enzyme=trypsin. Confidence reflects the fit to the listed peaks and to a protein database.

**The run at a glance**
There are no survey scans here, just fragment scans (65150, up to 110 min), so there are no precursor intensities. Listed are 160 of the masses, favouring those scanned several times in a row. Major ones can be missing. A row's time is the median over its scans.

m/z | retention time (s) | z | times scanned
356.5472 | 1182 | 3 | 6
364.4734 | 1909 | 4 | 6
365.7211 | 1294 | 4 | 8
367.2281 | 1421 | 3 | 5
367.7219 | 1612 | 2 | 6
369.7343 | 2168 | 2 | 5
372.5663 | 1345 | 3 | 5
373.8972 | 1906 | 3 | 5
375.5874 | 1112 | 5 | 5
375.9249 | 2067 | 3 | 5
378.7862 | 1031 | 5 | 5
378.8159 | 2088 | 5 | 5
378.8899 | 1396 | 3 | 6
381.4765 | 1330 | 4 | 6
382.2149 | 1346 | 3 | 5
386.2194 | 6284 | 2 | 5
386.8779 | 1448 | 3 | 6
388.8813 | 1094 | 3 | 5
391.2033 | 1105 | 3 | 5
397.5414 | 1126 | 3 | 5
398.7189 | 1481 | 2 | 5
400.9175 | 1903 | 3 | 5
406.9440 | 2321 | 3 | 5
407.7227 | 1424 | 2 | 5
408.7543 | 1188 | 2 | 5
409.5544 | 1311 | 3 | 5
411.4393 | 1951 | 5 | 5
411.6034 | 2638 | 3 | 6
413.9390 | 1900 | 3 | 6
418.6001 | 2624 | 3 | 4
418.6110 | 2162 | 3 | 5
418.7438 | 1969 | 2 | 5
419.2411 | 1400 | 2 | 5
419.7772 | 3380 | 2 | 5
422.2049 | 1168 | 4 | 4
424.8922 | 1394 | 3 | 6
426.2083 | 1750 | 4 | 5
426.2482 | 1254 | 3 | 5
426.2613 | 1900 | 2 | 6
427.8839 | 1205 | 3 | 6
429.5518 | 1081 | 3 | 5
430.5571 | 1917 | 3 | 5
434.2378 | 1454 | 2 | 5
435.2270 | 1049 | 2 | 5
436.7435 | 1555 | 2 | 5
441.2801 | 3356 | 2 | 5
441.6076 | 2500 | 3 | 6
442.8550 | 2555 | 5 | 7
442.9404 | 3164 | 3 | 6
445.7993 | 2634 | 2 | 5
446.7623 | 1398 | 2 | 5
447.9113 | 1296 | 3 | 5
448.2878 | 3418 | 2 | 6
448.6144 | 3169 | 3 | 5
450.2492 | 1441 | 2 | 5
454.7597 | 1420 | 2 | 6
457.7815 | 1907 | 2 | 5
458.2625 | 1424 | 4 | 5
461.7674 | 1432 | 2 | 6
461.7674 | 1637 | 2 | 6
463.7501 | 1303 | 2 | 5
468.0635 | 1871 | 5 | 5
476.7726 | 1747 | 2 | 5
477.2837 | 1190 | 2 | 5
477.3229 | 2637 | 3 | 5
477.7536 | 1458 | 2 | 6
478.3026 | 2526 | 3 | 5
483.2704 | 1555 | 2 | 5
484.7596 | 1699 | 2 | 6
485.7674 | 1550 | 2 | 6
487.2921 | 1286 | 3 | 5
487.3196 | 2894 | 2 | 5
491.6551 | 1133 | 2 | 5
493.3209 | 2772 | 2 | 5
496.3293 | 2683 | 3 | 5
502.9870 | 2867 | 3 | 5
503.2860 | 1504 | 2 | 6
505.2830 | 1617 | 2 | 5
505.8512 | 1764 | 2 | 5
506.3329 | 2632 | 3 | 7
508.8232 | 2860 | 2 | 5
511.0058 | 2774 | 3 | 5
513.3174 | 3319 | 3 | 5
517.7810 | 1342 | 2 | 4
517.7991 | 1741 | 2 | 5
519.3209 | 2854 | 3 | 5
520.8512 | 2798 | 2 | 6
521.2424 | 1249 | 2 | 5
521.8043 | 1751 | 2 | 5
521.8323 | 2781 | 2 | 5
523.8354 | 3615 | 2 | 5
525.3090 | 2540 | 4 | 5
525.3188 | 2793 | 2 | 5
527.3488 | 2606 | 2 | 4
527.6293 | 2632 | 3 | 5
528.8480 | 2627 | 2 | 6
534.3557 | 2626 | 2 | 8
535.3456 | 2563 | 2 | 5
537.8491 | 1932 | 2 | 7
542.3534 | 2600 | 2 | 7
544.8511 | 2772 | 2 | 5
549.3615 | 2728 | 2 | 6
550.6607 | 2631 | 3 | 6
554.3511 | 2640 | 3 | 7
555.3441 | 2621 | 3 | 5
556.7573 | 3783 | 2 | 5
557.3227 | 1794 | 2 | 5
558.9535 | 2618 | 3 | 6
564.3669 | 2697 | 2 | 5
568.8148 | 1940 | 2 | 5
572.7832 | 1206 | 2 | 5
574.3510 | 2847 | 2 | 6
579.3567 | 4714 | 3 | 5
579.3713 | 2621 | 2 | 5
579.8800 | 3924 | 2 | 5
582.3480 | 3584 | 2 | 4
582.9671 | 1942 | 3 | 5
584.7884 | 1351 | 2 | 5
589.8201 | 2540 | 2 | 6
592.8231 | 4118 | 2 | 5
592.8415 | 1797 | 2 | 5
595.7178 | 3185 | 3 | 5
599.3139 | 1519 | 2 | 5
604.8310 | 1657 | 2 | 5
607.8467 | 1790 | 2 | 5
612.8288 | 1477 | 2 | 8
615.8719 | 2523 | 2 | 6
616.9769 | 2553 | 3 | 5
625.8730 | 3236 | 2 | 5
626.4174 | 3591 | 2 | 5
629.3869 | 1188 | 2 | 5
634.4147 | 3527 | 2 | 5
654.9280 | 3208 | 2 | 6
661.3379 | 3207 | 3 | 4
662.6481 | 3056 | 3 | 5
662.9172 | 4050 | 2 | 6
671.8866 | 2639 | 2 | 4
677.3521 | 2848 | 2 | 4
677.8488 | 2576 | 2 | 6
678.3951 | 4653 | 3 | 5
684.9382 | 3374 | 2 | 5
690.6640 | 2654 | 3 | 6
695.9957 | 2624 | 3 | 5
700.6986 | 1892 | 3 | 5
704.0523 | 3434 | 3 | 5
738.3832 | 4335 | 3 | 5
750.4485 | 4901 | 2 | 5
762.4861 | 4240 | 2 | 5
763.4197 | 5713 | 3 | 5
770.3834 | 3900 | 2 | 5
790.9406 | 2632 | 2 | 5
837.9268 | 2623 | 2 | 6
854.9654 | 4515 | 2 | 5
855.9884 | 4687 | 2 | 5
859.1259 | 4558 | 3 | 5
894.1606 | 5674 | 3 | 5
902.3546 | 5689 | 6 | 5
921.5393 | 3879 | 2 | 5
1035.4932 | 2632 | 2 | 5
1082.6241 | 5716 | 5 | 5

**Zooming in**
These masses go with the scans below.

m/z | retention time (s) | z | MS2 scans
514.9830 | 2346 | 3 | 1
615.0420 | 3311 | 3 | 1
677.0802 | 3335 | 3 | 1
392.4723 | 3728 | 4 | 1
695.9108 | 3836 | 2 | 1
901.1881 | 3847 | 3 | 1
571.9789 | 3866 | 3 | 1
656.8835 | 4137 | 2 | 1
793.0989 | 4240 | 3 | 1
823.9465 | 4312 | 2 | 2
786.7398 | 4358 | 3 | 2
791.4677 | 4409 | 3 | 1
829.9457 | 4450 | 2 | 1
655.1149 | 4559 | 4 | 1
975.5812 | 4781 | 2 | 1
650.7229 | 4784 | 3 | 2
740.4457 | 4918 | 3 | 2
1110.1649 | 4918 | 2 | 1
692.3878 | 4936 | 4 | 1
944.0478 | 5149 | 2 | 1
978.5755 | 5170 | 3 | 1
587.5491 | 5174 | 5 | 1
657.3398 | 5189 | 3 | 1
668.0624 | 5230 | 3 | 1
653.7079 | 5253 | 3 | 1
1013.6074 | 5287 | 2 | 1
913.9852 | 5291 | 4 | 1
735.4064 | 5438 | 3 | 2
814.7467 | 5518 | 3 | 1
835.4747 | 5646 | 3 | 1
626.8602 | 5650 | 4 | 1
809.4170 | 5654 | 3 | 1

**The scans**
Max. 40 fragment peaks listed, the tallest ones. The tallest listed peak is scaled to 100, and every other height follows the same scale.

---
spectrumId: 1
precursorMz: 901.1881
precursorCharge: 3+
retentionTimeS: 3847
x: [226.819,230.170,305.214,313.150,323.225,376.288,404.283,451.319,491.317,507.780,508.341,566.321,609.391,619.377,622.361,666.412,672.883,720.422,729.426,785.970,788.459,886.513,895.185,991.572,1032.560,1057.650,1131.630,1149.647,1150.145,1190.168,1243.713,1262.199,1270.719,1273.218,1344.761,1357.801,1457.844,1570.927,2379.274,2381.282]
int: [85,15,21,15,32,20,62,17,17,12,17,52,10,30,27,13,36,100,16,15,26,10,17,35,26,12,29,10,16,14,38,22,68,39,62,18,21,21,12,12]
Rank 1: unknown

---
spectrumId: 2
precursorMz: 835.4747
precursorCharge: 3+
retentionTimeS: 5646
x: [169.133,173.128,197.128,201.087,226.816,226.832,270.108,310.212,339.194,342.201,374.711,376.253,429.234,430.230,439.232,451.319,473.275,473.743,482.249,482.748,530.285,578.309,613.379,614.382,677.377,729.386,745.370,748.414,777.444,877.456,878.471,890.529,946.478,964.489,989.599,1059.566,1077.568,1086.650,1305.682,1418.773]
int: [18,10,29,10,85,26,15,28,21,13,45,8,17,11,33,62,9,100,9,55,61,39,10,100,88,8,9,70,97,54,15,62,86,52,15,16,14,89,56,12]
Rank 1: [TMTpro]-ASDVAESLLDLPVLYYK[TMTpro] (0.99)
Marked peaks:
614.382	y2
777.444	y3
1086.650	y6
677.377	b4
946.478	b7-H2O
748.414	b5
451.319	y1
890.529	y4
1305.682	b10
877.456	b6
964.489	b7
578.309	b3
197.128	internal PV
310.212	internal LPV
169.133	internal PV-CO
429.234	internal SLLD
1059.566	b8-H2O
989.599	y5
1077.568	b8
342.201	internal LLD
1418.773	b11
201.087	internal AE
473.275	internal PVLY
376.253	b1

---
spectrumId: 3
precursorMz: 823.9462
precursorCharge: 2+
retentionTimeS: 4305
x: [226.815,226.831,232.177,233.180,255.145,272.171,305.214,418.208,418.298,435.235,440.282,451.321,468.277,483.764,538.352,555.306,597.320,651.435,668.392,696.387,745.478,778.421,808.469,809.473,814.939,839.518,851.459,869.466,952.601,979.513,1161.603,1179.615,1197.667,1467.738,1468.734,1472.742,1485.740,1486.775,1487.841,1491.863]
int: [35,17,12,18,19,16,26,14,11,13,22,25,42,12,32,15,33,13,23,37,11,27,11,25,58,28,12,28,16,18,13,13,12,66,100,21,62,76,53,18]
Rank 1: unassigned

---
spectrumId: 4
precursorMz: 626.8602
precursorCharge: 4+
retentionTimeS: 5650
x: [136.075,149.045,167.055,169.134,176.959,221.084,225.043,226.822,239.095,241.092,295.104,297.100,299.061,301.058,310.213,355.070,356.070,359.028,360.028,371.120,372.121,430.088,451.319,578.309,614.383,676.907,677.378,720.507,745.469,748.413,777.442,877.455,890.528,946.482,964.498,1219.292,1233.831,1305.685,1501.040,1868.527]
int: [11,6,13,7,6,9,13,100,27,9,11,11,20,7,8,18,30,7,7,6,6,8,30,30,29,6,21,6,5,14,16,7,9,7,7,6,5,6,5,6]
The same neutral mass as scan 2, in a different charge state and at about the same time. The peaks in common include that scan's b5, b6, b7, b10, y1, y2, y3 and y4.
Rank 1: [TMTpro]-ASDVAESLLDLPVLYYK[TMTpro] (0.99)
Marked peaks:
578.309	b3
451.319	y1
614.383	y2
677.378	b4
777.442	y3
748.413	b5
136.075	imm. Y
890.528	y4
310.213	internal LPV
964.498	b7
946.482	b7-H2O
877.455	b6
1305.685	b10

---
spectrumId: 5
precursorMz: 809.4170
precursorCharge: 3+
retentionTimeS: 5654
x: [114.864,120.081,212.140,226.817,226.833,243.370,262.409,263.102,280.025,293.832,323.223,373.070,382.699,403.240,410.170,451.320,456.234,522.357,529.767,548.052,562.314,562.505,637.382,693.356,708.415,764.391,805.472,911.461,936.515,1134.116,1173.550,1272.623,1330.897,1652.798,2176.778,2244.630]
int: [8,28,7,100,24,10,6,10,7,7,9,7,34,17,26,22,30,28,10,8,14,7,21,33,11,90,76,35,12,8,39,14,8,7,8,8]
Rank 1: [TMTpro]-EGAMAFFDVFAMPADAK[TMTpro] (0.99)
Marked peaks:
764.391	b5
805.472	y5
1173.550	b8
911.461	b6
693.356	b4
120.081	imm. F
522.357	y2
410.170	internal FFD
451.320	y1
637.382	y3
403.240	y5²⁺
562.314	b3
1272.623	b9
936.515	y6
708.415	y4
263.102	internal FD

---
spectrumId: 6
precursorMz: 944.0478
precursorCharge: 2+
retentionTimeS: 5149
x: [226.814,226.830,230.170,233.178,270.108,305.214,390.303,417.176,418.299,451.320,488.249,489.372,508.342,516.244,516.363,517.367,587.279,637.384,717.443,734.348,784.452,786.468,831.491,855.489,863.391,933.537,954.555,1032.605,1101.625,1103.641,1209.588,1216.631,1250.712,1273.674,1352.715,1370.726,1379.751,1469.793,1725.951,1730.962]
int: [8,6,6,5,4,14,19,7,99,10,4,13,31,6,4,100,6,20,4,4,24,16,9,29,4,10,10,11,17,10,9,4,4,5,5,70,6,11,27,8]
Rank 1: [TMTpro]-LVPGDFVAFEGK[TMTpro] (0.99)
Marked peaks:
517.367	b2
418.299	b1
1370.726	y10
508.342	y2
855.489	y5
784.452	y4
637.384	y3
390.303	a1
1101.625	y7
786.468	b5
305.214	cleaved tag
489.372	a2
1032.605	b7
1469.793	y11
1103.641	b8
451.320	y1
954.555	y6
933.537	b6
417.176	internal PGDF
516.244	internal PGDFV
1379.751	b10
587.279	internal PGDFVA
1273.674	y9
1352.715	y10-H2O
1250.712	b9
270.108	internal PGD

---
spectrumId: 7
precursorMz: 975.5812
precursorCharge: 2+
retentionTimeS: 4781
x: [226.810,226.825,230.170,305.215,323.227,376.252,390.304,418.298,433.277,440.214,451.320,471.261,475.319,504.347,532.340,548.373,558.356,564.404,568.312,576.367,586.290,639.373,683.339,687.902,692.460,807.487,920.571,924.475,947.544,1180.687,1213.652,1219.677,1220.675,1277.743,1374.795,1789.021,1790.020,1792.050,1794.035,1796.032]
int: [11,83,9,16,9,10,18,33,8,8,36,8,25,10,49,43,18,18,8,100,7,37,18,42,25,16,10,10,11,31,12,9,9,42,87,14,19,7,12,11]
Rank 1: [TMTpro]-LGTPPPYLDQLK[TMTpro] (0.99)
Marked peaks:
576.367	b3
1374.795	y9
548.373	a3
687.902	y9²⁺
1277.743	y8
639.373	y8²⁺
451.320	y1
418.298	b1
1180.687	y7
475.319	b2
692.460	y3
683.339	internal PPPYLD
558.356	b3-H2O
564.404	y2
390.304	a1
807.487	y4
305.215	cleaved tag
920.571	y5
568.312	internal PPPYL
471.261	internal PPYL
586.290	internal PPYLD

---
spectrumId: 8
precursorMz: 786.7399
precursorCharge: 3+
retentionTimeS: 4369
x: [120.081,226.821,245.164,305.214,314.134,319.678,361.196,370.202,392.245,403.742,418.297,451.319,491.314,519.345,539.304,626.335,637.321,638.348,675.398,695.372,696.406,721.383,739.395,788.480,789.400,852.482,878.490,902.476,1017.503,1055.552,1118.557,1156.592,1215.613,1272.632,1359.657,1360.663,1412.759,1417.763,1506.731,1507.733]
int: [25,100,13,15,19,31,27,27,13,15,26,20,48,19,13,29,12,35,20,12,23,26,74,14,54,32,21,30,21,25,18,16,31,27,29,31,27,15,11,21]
Rank 1: [TMTpro]-SVM[Oxidation]TLFSGPTDIYSHQVR (0.99)
Marked peaks:
739.395	b4
789.400	y6
491.314	b2
638.348	b3
852.482	b5
1360.663	y12 13C
1215.613	y10
902.476	y7
1359.657	y12
626.335	y5
1272.632	y11
721.383	b4-H2O
120.081	imm. F
1017.503	y8
1507.733	y13 13C
675.398	b4-CH4SO
314.134	internal PTD
1118.557	y9
305.214	cleaved tag
788.480	b5-CH4SO
392.245	b1
539.304	y4
1506.731	y13

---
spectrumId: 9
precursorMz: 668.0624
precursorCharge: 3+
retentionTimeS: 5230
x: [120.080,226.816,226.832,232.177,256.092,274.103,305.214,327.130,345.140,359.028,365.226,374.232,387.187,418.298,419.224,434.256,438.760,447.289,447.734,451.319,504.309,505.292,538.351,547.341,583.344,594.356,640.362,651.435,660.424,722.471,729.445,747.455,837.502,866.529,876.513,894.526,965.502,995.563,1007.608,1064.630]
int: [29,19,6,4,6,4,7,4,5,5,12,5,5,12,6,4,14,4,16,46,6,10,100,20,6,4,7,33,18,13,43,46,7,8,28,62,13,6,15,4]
Rank 1: [TMTpro]-IELSFIGTDALSK[TMTpro] (0.99)
Marked peaks:
538.351	y2
894.526	b5
451.319	y1
747.455	b4
729.445	b4-H2O
651.435	y3
120.080	imm. F
876.513	b5-H2O
547.341	b2
660.424	b3
1007.608	b6
722.471	y4
418.298	b1
866.529	a5
305.214	cleaved tag
837.502	y5
256.092	internal GTD-H2O
995.563	y7
345.140	internal GTDA
387.187	internal IGTD
274.103	internal GTD
1064.630	b7

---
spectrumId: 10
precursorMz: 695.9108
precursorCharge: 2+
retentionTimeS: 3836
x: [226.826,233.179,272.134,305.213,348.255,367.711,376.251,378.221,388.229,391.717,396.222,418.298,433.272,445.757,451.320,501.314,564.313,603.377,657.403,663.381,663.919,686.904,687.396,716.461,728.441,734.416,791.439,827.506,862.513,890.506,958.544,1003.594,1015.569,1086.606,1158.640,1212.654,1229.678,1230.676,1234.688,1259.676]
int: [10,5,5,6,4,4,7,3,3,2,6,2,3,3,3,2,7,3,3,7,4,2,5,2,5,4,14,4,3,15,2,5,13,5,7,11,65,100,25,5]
Rank 1: [TMTpro]-AGMVAGVIVNR (0.99)
Marked peaks:
890.506	b7
791.439	b6
1015.569	y10
564.313	b3
663.381	b4
376.251	b1
305.213	cleaved tag
1003.594	b8
728.441	y7
687.396	precursor-NH3²⁺
272.134	y2-NH3
734.416	b5
348.255	a1
827.506	y8
388.229	y3
433.272	b2
657.403	y6
862.513	a7
958.544	y9
686.904	precursor-H2O²⁺
501.314	y4

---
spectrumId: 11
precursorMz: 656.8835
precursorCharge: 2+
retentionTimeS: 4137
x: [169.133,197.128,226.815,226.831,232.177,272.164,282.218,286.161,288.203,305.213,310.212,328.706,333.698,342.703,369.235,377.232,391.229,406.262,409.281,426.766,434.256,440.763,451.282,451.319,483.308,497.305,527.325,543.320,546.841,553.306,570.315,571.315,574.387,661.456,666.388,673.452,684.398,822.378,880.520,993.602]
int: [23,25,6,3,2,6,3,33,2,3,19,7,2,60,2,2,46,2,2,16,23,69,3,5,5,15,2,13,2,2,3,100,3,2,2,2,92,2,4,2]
Rank 1: no reliable match

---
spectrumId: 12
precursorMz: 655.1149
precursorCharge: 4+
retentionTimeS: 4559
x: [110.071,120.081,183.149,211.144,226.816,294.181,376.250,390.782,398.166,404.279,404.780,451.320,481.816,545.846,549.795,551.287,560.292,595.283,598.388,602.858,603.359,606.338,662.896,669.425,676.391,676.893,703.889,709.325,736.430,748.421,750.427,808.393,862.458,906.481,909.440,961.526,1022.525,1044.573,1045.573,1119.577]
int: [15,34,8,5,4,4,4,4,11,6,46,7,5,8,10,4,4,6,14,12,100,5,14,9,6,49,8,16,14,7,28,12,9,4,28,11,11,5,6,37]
Rank 1: [TMTpro]-TVNENVHLPFELNHAFK[TMTpro] (0.99)
Marked peaks:
120.081	imm. F
110.071	imm. H
598.388	y2
961.526	b6
549.795	b7²⁺
862.458	b5
669.425	y3
703.889	y9²⁺
451.320	y1
748.421	b4
606.338	b8²⁺
906.481	b13²⁺
Likely also present: [TMTpro]-AK[TMTpro]PGQDFFPLTVNYQER, 4+, precursor 655.36. Ions: y4 595.283, y5 709.325, y6 808.393, y7 909.440, y8 1022.525, y9 1119.577

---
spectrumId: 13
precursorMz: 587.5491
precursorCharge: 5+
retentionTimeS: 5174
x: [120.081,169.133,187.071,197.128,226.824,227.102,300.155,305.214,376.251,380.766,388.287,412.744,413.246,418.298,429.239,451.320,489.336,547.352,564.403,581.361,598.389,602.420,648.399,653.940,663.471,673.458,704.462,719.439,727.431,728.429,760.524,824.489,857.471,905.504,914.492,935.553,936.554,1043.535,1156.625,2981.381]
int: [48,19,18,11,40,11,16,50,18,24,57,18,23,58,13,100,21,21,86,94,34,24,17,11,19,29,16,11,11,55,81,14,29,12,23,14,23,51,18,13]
Rank 1: [TMTpro]-LYFEGELIDAATNK[TMTpro]PVIK[TMTpro] (0.99)
Marked peaks:
451.320	y1
581.361	b2
564.403	y2
760.524	y4
418.298	b1
728.429	b3
1043.535	b6
305.214	cleaved tag
120.081	imm. F
857.471	b4
380.766	y4²⁺
914.492	b5
547.352	internal NK[TMTpro]
663.471	y3
169.133	internal PV-CO
1156.625	b7
187.071	internal EG
648.399	internal TNK[TMTpro]
704.462	y7²⁺
300.155	internal GEL
197.128	internal PV
653.940	y6²⁺
719.439	internal ATNK[TMTpro]

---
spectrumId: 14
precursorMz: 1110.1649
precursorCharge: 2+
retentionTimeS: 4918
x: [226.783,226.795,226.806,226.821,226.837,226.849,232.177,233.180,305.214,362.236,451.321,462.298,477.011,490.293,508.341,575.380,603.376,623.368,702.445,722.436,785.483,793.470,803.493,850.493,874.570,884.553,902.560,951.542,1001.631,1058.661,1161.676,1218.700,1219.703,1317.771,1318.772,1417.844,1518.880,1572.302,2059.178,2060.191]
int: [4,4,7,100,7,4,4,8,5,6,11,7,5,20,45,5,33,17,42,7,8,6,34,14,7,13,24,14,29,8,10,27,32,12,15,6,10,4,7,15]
Rank 1: [TMTpro]-GQLVTVVGPITGAVDGK[TMTpro] (0.99)
Marked peaks:
508.341	y2
702.445	b4
803.493	b5
603.376	b3
1219.703	y10 13C
1001.631	b7
1218.700	y10
902.560	b6
490.293	b2
623.368	y3
1318.772	y11 13C
850.493	y6
951.542	y7
884.553	b6-H2O
1317.771	y11
451.321	y1
1161.676	y9
785.483	b5-H2O
722.436	y4
874.570	a6
462.298	a2
362.236	b1
793.470	y5
305.214	cleaved tag
575.380	a3

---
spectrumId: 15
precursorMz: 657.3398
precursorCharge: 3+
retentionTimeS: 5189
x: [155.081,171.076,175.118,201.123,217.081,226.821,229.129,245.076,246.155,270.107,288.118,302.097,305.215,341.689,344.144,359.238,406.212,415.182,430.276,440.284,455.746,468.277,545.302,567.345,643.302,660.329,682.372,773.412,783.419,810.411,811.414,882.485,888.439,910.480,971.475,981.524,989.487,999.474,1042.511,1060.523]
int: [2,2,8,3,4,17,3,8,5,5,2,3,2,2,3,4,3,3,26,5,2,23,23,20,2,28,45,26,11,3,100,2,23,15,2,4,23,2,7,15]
Rank 1: [TMTpro]-YVDEVATDLDDALAR (0.99)
Marked peaks:
811.414	b4
682.372	b3
660.329	y6
430.276	y4
773.412	y7
989.487	y9
468.277	b1
888.439	y8
545.302	y5
567.345	b2
910.480	b5
1060.523	y10
783.419	a4
175.118	y1
245.076	internal DE
1042.511	y10-H2O
246.155	y2
440.284	a1
270.107	internal ATD-H2O
981.524	b6
359.238	y3
217.081	internal TD
302.097	internal DDA
415.182	internal DEVA
344.144	internal VDE
229.129	y2-NH3
882.485	a5
971.475	y9-H2O
288.118	internal ATD
643.302	y6-NH3
305.215	cleaved tag

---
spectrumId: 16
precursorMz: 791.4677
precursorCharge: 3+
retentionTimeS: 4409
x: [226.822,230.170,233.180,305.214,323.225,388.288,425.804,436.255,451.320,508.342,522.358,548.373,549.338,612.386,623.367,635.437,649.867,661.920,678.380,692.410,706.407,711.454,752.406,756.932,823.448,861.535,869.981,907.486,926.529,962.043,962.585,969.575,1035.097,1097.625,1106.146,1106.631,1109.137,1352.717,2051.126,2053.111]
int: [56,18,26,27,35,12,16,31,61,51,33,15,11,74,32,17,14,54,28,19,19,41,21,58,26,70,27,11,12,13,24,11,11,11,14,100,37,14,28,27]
Rank 1: [TMTpro]-K[TMTpro]LPFEVVQAEN[Deamidated]GK[TMTpro] (0.99)
Marked peaks:
612.386	b5²⁺
451.320	y1
661.920	b6²⁺
508.342	y2
711.454	b7²⁺
623.367	y3
305.214	cleaved tag
823.448	y5
752.406	y4
425.804	b2²⁺

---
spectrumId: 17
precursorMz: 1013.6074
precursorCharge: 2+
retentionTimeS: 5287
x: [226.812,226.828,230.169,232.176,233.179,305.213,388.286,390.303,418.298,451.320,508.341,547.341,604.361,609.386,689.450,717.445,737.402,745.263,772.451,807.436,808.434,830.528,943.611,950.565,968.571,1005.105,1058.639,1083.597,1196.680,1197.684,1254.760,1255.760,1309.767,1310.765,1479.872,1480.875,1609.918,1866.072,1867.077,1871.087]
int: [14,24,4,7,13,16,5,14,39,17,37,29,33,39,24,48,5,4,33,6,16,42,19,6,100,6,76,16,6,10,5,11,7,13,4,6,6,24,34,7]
Rank 1: [TMTpro]-LEGILLDPVYTGK[TMTpro] (0.99)
Marked peaks:
968.571	y6
1058.639	b7
717.445	b4
830.528	b5
418.298	b1
609.386	y3
508.341	y2
604.361	b3
772.451	y4
547.341	b2
689.450	a4
943.611	b6
451.320	y1
305.213	cleaved tag
1083.597	y7
390.303	a1
1309.767	y9
1196.680	y8
1480.875	y11 13C
950.565	y6-H2O
1254.760	b9
1479.872	y11

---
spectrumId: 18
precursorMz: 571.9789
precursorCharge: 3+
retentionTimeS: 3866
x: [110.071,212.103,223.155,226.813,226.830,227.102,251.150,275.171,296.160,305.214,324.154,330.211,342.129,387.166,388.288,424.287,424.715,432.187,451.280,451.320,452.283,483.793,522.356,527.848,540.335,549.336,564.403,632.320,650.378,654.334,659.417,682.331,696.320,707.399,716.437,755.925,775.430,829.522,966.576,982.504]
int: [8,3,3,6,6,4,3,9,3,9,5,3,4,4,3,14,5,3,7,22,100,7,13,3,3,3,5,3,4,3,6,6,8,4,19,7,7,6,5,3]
Rank 1: [TMTpro]-DM[Oxidation]EPEDLLK[TMTpro] (0.90)
Marked peaks:
452.283	y5-H2O²⁺
451.320	y1
305.214	cleaved tag
696.320	b3
564.403	y2
342.129	internal PED
227.102	internal EP
632.320	b3-CH4SO
Likely also present: [TMTpro]-FPPEPNGYLHLGHAK[TMTpro], 4+, precursor 572.07. Ions: y2 522.356, b2 549.336, y3 659.417, y4 716.437, b4 775.430, y5 829.522, y6 966.576

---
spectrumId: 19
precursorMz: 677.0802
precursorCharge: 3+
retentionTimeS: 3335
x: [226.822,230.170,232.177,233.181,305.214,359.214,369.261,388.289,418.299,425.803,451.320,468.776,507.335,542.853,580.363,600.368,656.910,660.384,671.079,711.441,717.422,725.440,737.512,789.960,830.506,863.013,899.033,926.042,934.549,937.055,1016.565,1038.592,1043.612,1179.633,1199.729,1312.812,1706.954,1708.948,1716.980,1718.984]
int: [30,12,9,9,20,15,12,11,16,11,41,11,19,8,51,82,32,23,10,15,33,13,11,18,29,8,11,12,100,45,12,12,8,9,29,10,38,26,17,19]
Rank 1: [TMTpro]-K[TMTpro]LYADLHEK[TMTpro] (0.99)
Marked peaks:
600.368	b5²⁺
580.363	y2
451.320	y1
717.422	y3
656.910	b6²⁺
1199.729	b5
830.506	y4
305.214	cleaved tag
507.335	b3²⁺
789.960	b8²⁺
359.214	y3²⁺
725.440	b7²⁺
1016.565	y6
369.261	b1²⁺
737.512	b1
425.803	b2²⁺
1312.812	b6
671.079	precursor-H2O³⁺
1179.633	y7
542.853	b4²⁺

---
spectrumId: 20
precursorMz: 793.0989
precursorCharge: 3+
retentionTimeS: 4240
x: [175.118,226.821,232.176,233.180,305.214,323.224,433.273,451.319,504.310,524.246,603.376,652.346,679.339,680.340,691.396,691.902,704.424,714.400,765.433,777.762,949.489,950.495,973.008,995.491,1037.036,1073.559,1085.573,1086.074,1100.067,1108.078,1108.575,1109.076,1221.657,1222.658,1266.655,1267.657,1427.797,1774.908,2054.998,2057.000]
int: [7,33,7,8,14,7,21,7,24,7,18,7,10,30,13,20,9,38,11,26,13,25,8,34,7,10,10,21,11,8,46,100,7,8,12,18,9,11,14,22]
Rank 1: [TMTpro]-QAVTMDK[TMTpro]PFLNAYS[Formyl]R (0.85)
Marked peaks:
714.400	y9²⁺
995.491	y8
950.495	b6
504.310	b2
433.273	b1
691.902	b7²⁺
603.376	b3
305.214	cleaved tag
1774.908	y12
1427.797	y9
704.424	b4
973.008	y14²⁺
524.246	y4
175.118	y1

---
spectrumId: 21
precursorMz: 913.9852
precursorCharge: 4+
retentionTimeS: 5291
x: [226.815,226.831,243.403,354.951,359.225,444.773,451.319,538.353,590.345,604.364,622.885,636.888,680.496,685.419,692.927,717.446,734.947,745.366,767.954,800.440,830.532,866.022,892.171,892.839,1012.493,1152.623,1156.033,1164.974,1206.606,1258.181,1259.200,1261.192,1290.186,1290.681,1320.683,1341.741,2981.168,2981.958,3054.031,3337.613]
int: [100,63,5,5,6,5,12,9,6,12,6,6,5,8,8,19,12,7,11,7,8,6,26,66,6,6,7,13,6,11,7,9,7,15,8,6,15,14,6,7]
Rank 1: [TMTpro]-AEVLLGQPLPSQFM[Oxidation]DLHDPYAPLDFSK[TMTpro] (0.90)
Marked peaks:
717.446	b4
451.319	y1
604.364	b3
538.353	y2
685.419	y3
830.532	b5
800.440	y4
1341.741	y9

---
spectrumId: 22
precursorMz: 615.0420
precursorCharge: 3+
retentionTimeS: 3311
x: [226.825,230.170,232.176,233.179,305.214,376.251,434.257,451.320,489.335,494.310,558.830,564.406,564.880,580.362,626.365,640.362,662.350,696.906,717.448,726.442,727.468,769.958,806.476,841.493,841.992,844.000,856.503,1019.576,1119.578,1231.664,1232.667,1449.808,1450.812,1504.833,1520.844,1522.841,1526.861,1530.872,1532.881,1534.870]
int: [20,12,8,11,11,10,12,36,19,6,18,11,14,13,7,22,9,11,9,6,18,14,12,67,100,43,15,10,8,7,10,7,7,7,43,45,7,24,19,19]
Rank 1: [TMTpro]-SK[TMTpro]YEYIK[TMTpro] (0.99)
Marked peaks:
451.320	y1
640.362	b5²⁺
558.830	b4²⁺
727.468	y3
856.503	y4
564.406	y2
696.906	b6²⁺
305.214	cleaved tag
1019.576	y5
494.310	b3²⁺
726.442	y6²⁺

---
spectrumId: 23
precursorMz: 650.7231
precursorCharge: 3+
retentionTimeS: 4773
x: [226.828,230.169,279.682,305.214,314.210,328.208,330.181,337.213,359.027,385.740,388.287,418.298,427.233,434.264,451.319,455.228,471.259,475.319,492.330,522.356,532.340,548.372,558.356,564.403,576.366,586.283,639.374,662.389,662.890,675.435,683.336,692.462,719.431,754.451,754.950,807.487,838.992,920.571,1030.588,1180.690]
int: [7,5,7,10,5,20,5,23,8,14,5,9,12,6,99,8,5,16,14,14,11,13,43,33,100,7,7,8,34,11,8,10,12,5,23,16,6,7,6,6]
The same neutral mass as scan 7, in a different charge state and at about the same time. Recurring here: scan 7's b3, y1, y2, y3, y4, y5, y7 and y8²⁺.
Rank 1: [TMTpro]-LGTPPPYLDQLK[TMTpro] (0.99)
Marked peaks:
576.366	b3
451.319	y1
558.356	b3-H2O
564.403	y2
807.487	y4
475.319	b2
548.372	a3
675.435	y3-NH3
305.214	cleaved tag
692.462	y3
418.298	b1
683.336	internal PPPYLD
455.228	internal PPPY
586.283	internal PPYLD
920.571	y5
639.374	y8²⁺
1030.588	b7
1180.690	y7
471.259	internal PPYL

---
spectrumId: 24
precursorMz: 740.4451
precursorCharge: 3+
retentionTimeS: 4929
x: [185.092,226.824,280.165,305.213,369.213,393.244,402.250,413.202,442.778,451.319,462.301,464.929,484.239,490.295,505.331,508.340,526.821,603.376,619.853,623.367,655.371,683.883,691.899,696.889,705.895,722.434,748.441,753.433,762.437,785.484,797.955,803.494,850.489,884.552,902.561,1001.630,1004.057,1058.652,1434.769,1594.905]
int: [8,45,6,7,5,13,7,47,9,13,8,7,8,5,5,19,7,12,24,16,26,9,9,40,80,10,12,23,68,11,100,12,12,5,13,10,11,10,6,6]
The same neutral mass as scan 14, at another charge and at about the same time. Recurring here: that scan's b5, b6, b7, y1, y2, y3, y4 and y6.
Rank 1: [TMTpro]-GQLVTVVGPITGAVDGK[TMTpro] (0.99)
Marked peaks:
508.340	y2
623.367	y3
902.561	b6
451.319	y1
850.489	y6
603.376	b3
803.494	b5
785.484	b5-H2O
722.434	y4
1058.652	b8
1001.630	b7
462.301	a2
305.213	cleaved tag
884.552	b6-H2O
490.295	b2
369.213	internal GPIT

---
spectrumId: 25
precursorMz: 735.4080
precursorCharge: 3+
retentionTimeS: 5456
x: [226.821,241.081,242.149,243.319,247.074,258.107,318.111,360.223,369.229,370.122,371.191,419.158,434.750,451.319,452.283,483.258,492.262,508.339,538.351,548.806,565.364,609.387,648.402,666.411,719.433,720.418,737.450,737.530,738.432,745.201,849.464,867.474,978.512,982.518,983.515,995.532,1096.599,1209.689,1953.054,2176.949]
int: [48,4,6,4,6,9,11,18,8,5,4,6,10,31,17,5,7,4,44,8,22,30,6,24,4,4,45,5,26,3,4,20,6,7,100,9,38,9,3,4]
Rank 1: [TMTpro]-FITAMDLLQEEASK[TMTpro] (0.99)
Marked peaks:
983.515	b6
737.450	b4
538.351	y2
1096.599	b7
451.319	y1
609.387	y3
738.432	y4
666.411	b3
565.364	b2
867.474	y5
452.283	b1
318.111	internal AMD
258.107	internal QE
995.532	y6
1209.689	b8
648.402	b3-H2O
242.149	internal LQ
247.074	internal MD
978.512	y6-NH3
419.158	internal TAMD
849.464	y5-H2O
719.433	b4-H2O
720.418	y4-H2O
371.191	internal LQE

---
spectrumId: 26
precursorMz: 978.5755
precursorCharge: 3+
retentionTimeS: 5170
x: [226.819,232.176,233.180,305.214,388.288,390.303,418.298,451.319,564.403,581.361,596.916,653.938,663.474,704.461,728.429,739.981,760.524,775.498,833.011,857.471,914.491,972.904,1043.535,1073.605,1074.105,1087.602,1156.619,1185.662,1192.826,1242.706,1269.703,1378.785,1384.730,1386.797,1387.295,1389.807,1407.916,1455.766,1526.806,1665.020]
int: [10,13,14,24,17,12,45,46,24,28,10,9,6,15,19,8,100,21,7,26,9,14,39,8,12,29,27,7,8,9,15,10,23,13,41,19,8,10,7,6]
The same neutral mass as scan 13, at another charge and at about the same time. The peaks in common include scan 13's b6, b7, y1, y2, y3, y4, y6²⁺ and y7²⁺.
Rank 1: [TMTpro]-LYFEGELIDAATNK[TMTpro]PVIK[TMTpro] (0.99)
Marked peaks:
760.524	y4
451.319	y1
418.298	b1
1043.535	b6
1087.602	b14²⁺
581.361	b2
1156.619	b7
857.471	b4
564.403	y2
305.214	cleaved tag
1384.730	b9
775.498	y9²⁺
728.429	b3
1269.703	b8
704.461	y7²⁺
972.904	precursor-NH3³⁺
390.303	a1
1455.766	b10
596.916	y5²⁺
653.938	y6²⁺
914.491	b5
1192.826	y5
1407.916	y7
739.981	y8²⁺
833.011	y10²⁺
1526.806	b11
1185.662	b16²⁺
1665.020	y10
663.474	y3

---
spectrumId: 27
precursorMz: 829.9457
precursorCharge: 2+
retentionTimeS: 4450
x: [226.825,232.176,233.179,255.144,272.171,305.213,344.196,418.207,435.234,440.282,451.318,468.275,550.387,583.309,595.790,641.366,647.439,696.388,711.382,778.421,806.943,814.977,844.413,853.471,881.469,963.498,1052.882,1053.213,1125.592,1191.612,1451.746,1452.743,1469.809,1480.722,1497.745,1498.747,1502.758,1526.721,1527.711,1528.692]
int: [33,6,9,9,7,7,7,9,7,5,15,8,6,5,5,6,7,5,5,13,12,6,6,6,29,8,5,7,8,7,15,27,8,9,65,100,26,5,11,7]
Rank 1: [TMTpro]-YS[Formyl]IGQPFVYPR (0.90)
Marked peaks:
881.469	b5
778.421	y6
255.144	y2-NH3
418.207	y3-NH3
963.498	y8
1125.592	b7
468.275	b1
305.213	cleaved tag
435.234	y3
1191.612	y10
344.196	internal PFV
272.171	y2
853.471	a5
583.309	b2
440.282	a1
696.388	b3

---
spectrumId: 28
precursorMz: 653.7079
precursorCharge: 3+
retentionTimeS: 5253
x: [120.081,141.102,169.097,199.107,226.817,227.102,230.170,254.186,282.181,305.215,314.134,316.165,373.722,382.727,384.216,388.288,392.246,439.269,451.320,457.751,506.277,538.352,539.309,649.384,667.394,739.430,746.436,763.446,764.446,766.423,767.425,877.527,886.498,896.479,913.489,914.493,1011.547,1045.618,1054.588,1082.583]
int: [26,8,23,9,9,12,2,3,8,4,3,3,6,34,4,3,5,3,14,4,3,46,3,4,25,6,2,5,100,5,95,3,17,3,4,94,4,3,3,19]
Rank 1: [TMTpro]-SFDLFPALPESK[TMTpro] (0.99)
Marked peaks:
764.446	y4
767.425	b4
914.493	b5
538.352	y2
382.727	y4²⁺
120.081	imm. F
667.394	y3
169.097	internal PA
1082.583	b7
886.498	a5
451.320	y1
227.102	internal PE
199.107	internal PE-CO
282.181	internal PAL
141.102	internal PA-CO
739.430	a4
373.722	y4-H2O²⁺
392.246	b1
1011.547	b6
649.384	y3-H2O
305.215	cleaved tag
316.165	internal FPA
539.309	b2
877.527	y5
439.269	y5²⁺
1054.588	a7
314.134	internal PES
1045.618	y7
896.479	b5-H2O
746.436	y4-H2O

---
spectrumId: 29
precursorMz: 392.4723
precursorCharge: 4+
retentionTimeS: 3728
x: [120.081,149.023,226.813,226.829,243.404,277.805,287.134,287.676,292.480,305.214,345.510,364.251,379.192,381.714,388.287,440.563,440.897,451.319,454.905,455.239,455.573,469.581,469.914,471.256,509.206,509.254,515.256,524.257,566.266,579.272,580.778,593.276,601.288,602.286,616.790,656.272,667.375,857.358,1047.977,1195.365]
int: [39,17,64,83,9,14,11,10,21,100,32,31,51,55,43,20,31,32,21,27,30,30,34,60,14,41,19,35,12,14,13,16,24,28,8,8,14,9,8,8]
Rank 1: not identified

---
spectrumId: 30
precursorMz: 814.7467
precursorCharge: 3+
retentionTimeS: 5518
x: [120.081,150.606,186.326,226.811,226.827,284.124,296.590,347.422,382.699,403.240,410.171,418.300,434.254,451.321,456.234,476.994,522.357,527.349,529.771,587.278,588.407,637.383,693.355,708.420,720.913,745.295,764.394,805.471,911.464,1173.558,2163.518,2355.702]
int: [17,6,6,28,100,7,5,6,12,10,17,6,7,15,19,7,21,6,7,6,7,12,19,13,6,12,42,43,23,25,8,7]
Compared with scan 5, the neutral mass is about 15.99 Da heavier. Shared peaks include that scan's b6, b8, y1, y2, y3, y4, y5 and y5²⁺.
Rank 1: [TMTpro]-EGAMAFFDVFAM[Oxidation]PADAK[TMTpro] (0.99)
Marked peaks:
805.471	y5
764.394	b5
1173.558	b8
911.464	b6
522.357	y2
693.355	b4
410.171	internal FFD
120.081	imm. F
451.321	y1
708.420	y4
637.383	y3
403.240	y5²⁺
284.124	internal PAD
434.254	b1

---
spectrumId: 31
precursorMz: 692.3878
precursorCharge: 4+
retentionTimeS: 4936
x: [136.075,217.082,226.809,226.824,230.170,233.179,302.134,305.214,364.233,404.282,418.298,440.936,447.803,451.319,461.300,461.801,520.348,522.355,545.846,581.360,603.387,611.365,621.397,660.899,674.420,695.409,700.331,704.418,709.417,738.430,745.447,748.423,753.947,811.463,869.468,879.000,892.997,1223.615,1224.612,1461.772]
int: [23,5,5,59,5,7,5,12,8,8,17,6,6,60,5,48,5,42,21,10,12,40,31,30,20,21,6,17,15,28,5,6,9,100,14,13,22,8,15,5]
Rank 1: [TMTpro]-NAK[TMTpro]PAMVSVDYLMSEAK[TMTpro] (0.99)
Marked peaks:
811.463	b10²⁺
451.319	y1
461.801	b3²⁺
522.355	y2
611.365	b6²⁺
660.899	b7²⁺
738.430	y4
136.075	imm. Y
892.997	b11²⁺
545.846	b5²⁺
695.409	b8-H2O²⁺
704.418	b8²⁺
869.468	y5
305.214	cleaved tag
753.947	b9²⁺
302.134	internal SVD
217.082	internal SE

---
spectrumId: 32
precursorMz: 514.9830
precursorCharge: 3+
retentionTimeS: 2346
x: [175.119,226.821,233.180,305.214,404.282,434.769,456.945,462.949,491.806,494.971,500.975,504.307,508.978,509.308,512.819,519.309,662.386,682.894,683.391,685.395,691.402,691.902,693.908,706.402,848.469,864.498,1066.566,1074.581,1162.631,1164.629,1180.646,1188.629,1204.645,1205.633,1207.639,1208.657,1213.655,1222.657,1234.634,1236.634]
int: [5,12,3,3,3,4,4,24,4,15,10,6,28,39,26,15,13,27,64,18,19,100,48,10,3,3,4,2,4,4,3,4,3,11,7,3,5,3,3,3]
Rank 1: [TMTpro]-VDRFNK[TMTpro]R (0.98)
Marked peaks:
509.308	precursor-NH3³⁺
508.978	precursor-H2O³⁺
512.819	y5²⁺
519.309	b2
504.307	y5-NH3²⁺
175.119	y1
434.769	y4²⁺
305.214	cleaved tag
404.282	b1

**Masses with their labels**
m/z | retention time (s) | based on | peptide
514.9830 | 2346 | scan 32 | [TMTpro]-VDRFNK[TMTpro]R
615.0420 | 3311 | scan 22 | [TMTpro]-SK[TMTpro]YEYIK[TMTpro]
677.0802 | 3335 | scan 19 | [TMTpro]-K[TMTpro]LYADLHEK[TMTpro]
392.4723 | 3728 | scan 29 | unlabelled
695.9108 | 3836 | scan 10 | [TMTpro]-AGMVAGVIVNR
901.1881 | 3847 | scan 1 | unlabelled
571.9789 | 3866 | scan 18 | [TMTpro]-DM[Oxidation]EPEDLLK[TMTpro]
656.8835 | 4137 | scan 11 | unlabelled
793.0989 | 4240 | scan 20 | [TMTpro]-QAVTMDK[TMTpro]PFLNAYS[Formyl]R
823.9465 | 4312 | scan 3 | unlabelled
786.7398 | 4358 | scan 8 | [TMTpro]-SVM[Oxidation]TLFSGPTDIYSHQVR
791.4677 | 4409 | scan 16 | [TMTpro]-K[TMTpro]LPFEVVQAEN[Deamidated]GK[TMTpro]
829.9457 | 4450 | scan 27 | [TMTpro]-YS[Formyl]IGQPFVYPR
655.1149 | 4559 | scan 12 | [TMTpro]-TVNENVHLPFELNHAFK[TMTpro]
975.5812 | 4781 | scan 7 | [TMTpro]-LGTPPPYLDQLK[TMTpro]
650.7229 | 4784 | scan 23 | [TMTpro]-LGTPPPYLDQLK[TMTpro]
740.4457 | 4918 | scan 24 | [TMTpro]-GQLVTVVGPITGAVDGK[TMTpro]
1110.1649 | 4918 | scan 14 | [TMTpro]-GQLVTVVGPITGAVDGK[TMTpro]
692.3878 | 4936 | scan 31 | [TMTpro]-NAK[TMTpro]PAMVSVDYLMSEAK[TMTpro]
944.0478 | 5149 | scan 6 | [TMTpro]-LVPGDFVAFEGK[TMTpro]
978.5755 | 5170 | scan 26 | [TMTpro]-LYFEGELIDAATNK[TMTpro]PVIK[TMTpro]
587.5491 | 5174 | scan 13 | [TMTpro]-LYFEGELIDAATNK[TMTpro]PVIK[TMTpro]
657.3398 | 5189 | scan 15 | [TMTpro]-YVDEVATDLDDALAR
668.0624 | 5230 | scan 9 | [TMTpro]-IELSFIGTDALSK[TMTpro]
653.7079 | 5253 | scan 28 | [TMTpro]-SFDLFPALPESK[TMTpro]
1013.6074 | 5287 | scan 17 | [TMTpro]-LEGILLDPVYTGK[TMTpro]
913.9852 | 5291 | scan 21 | [TMTpro]-AEVLLGQPLPSQFM[Oxidation]DLHDPYAPLDFSK[TMTpro]
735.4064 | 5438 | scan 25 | [TMTpro]-FITAMDLLQEEASK[TMTpro]
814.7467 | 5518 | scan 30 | [TMTpro]-EGAMAFFDVFAM[Oxidation]PADAK[TMTpro]
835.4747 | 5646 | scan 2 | [TMTpro]-ASDVAESLLDLPVLYYK[TMTpro]
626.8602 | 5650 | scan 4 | [TMTpro]-ASDVAESLLDLPVLYYK[TMTpro]
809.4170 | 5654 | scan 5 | [TMTpro]-EGAMAFFDVFAMPADAK[TMTpro]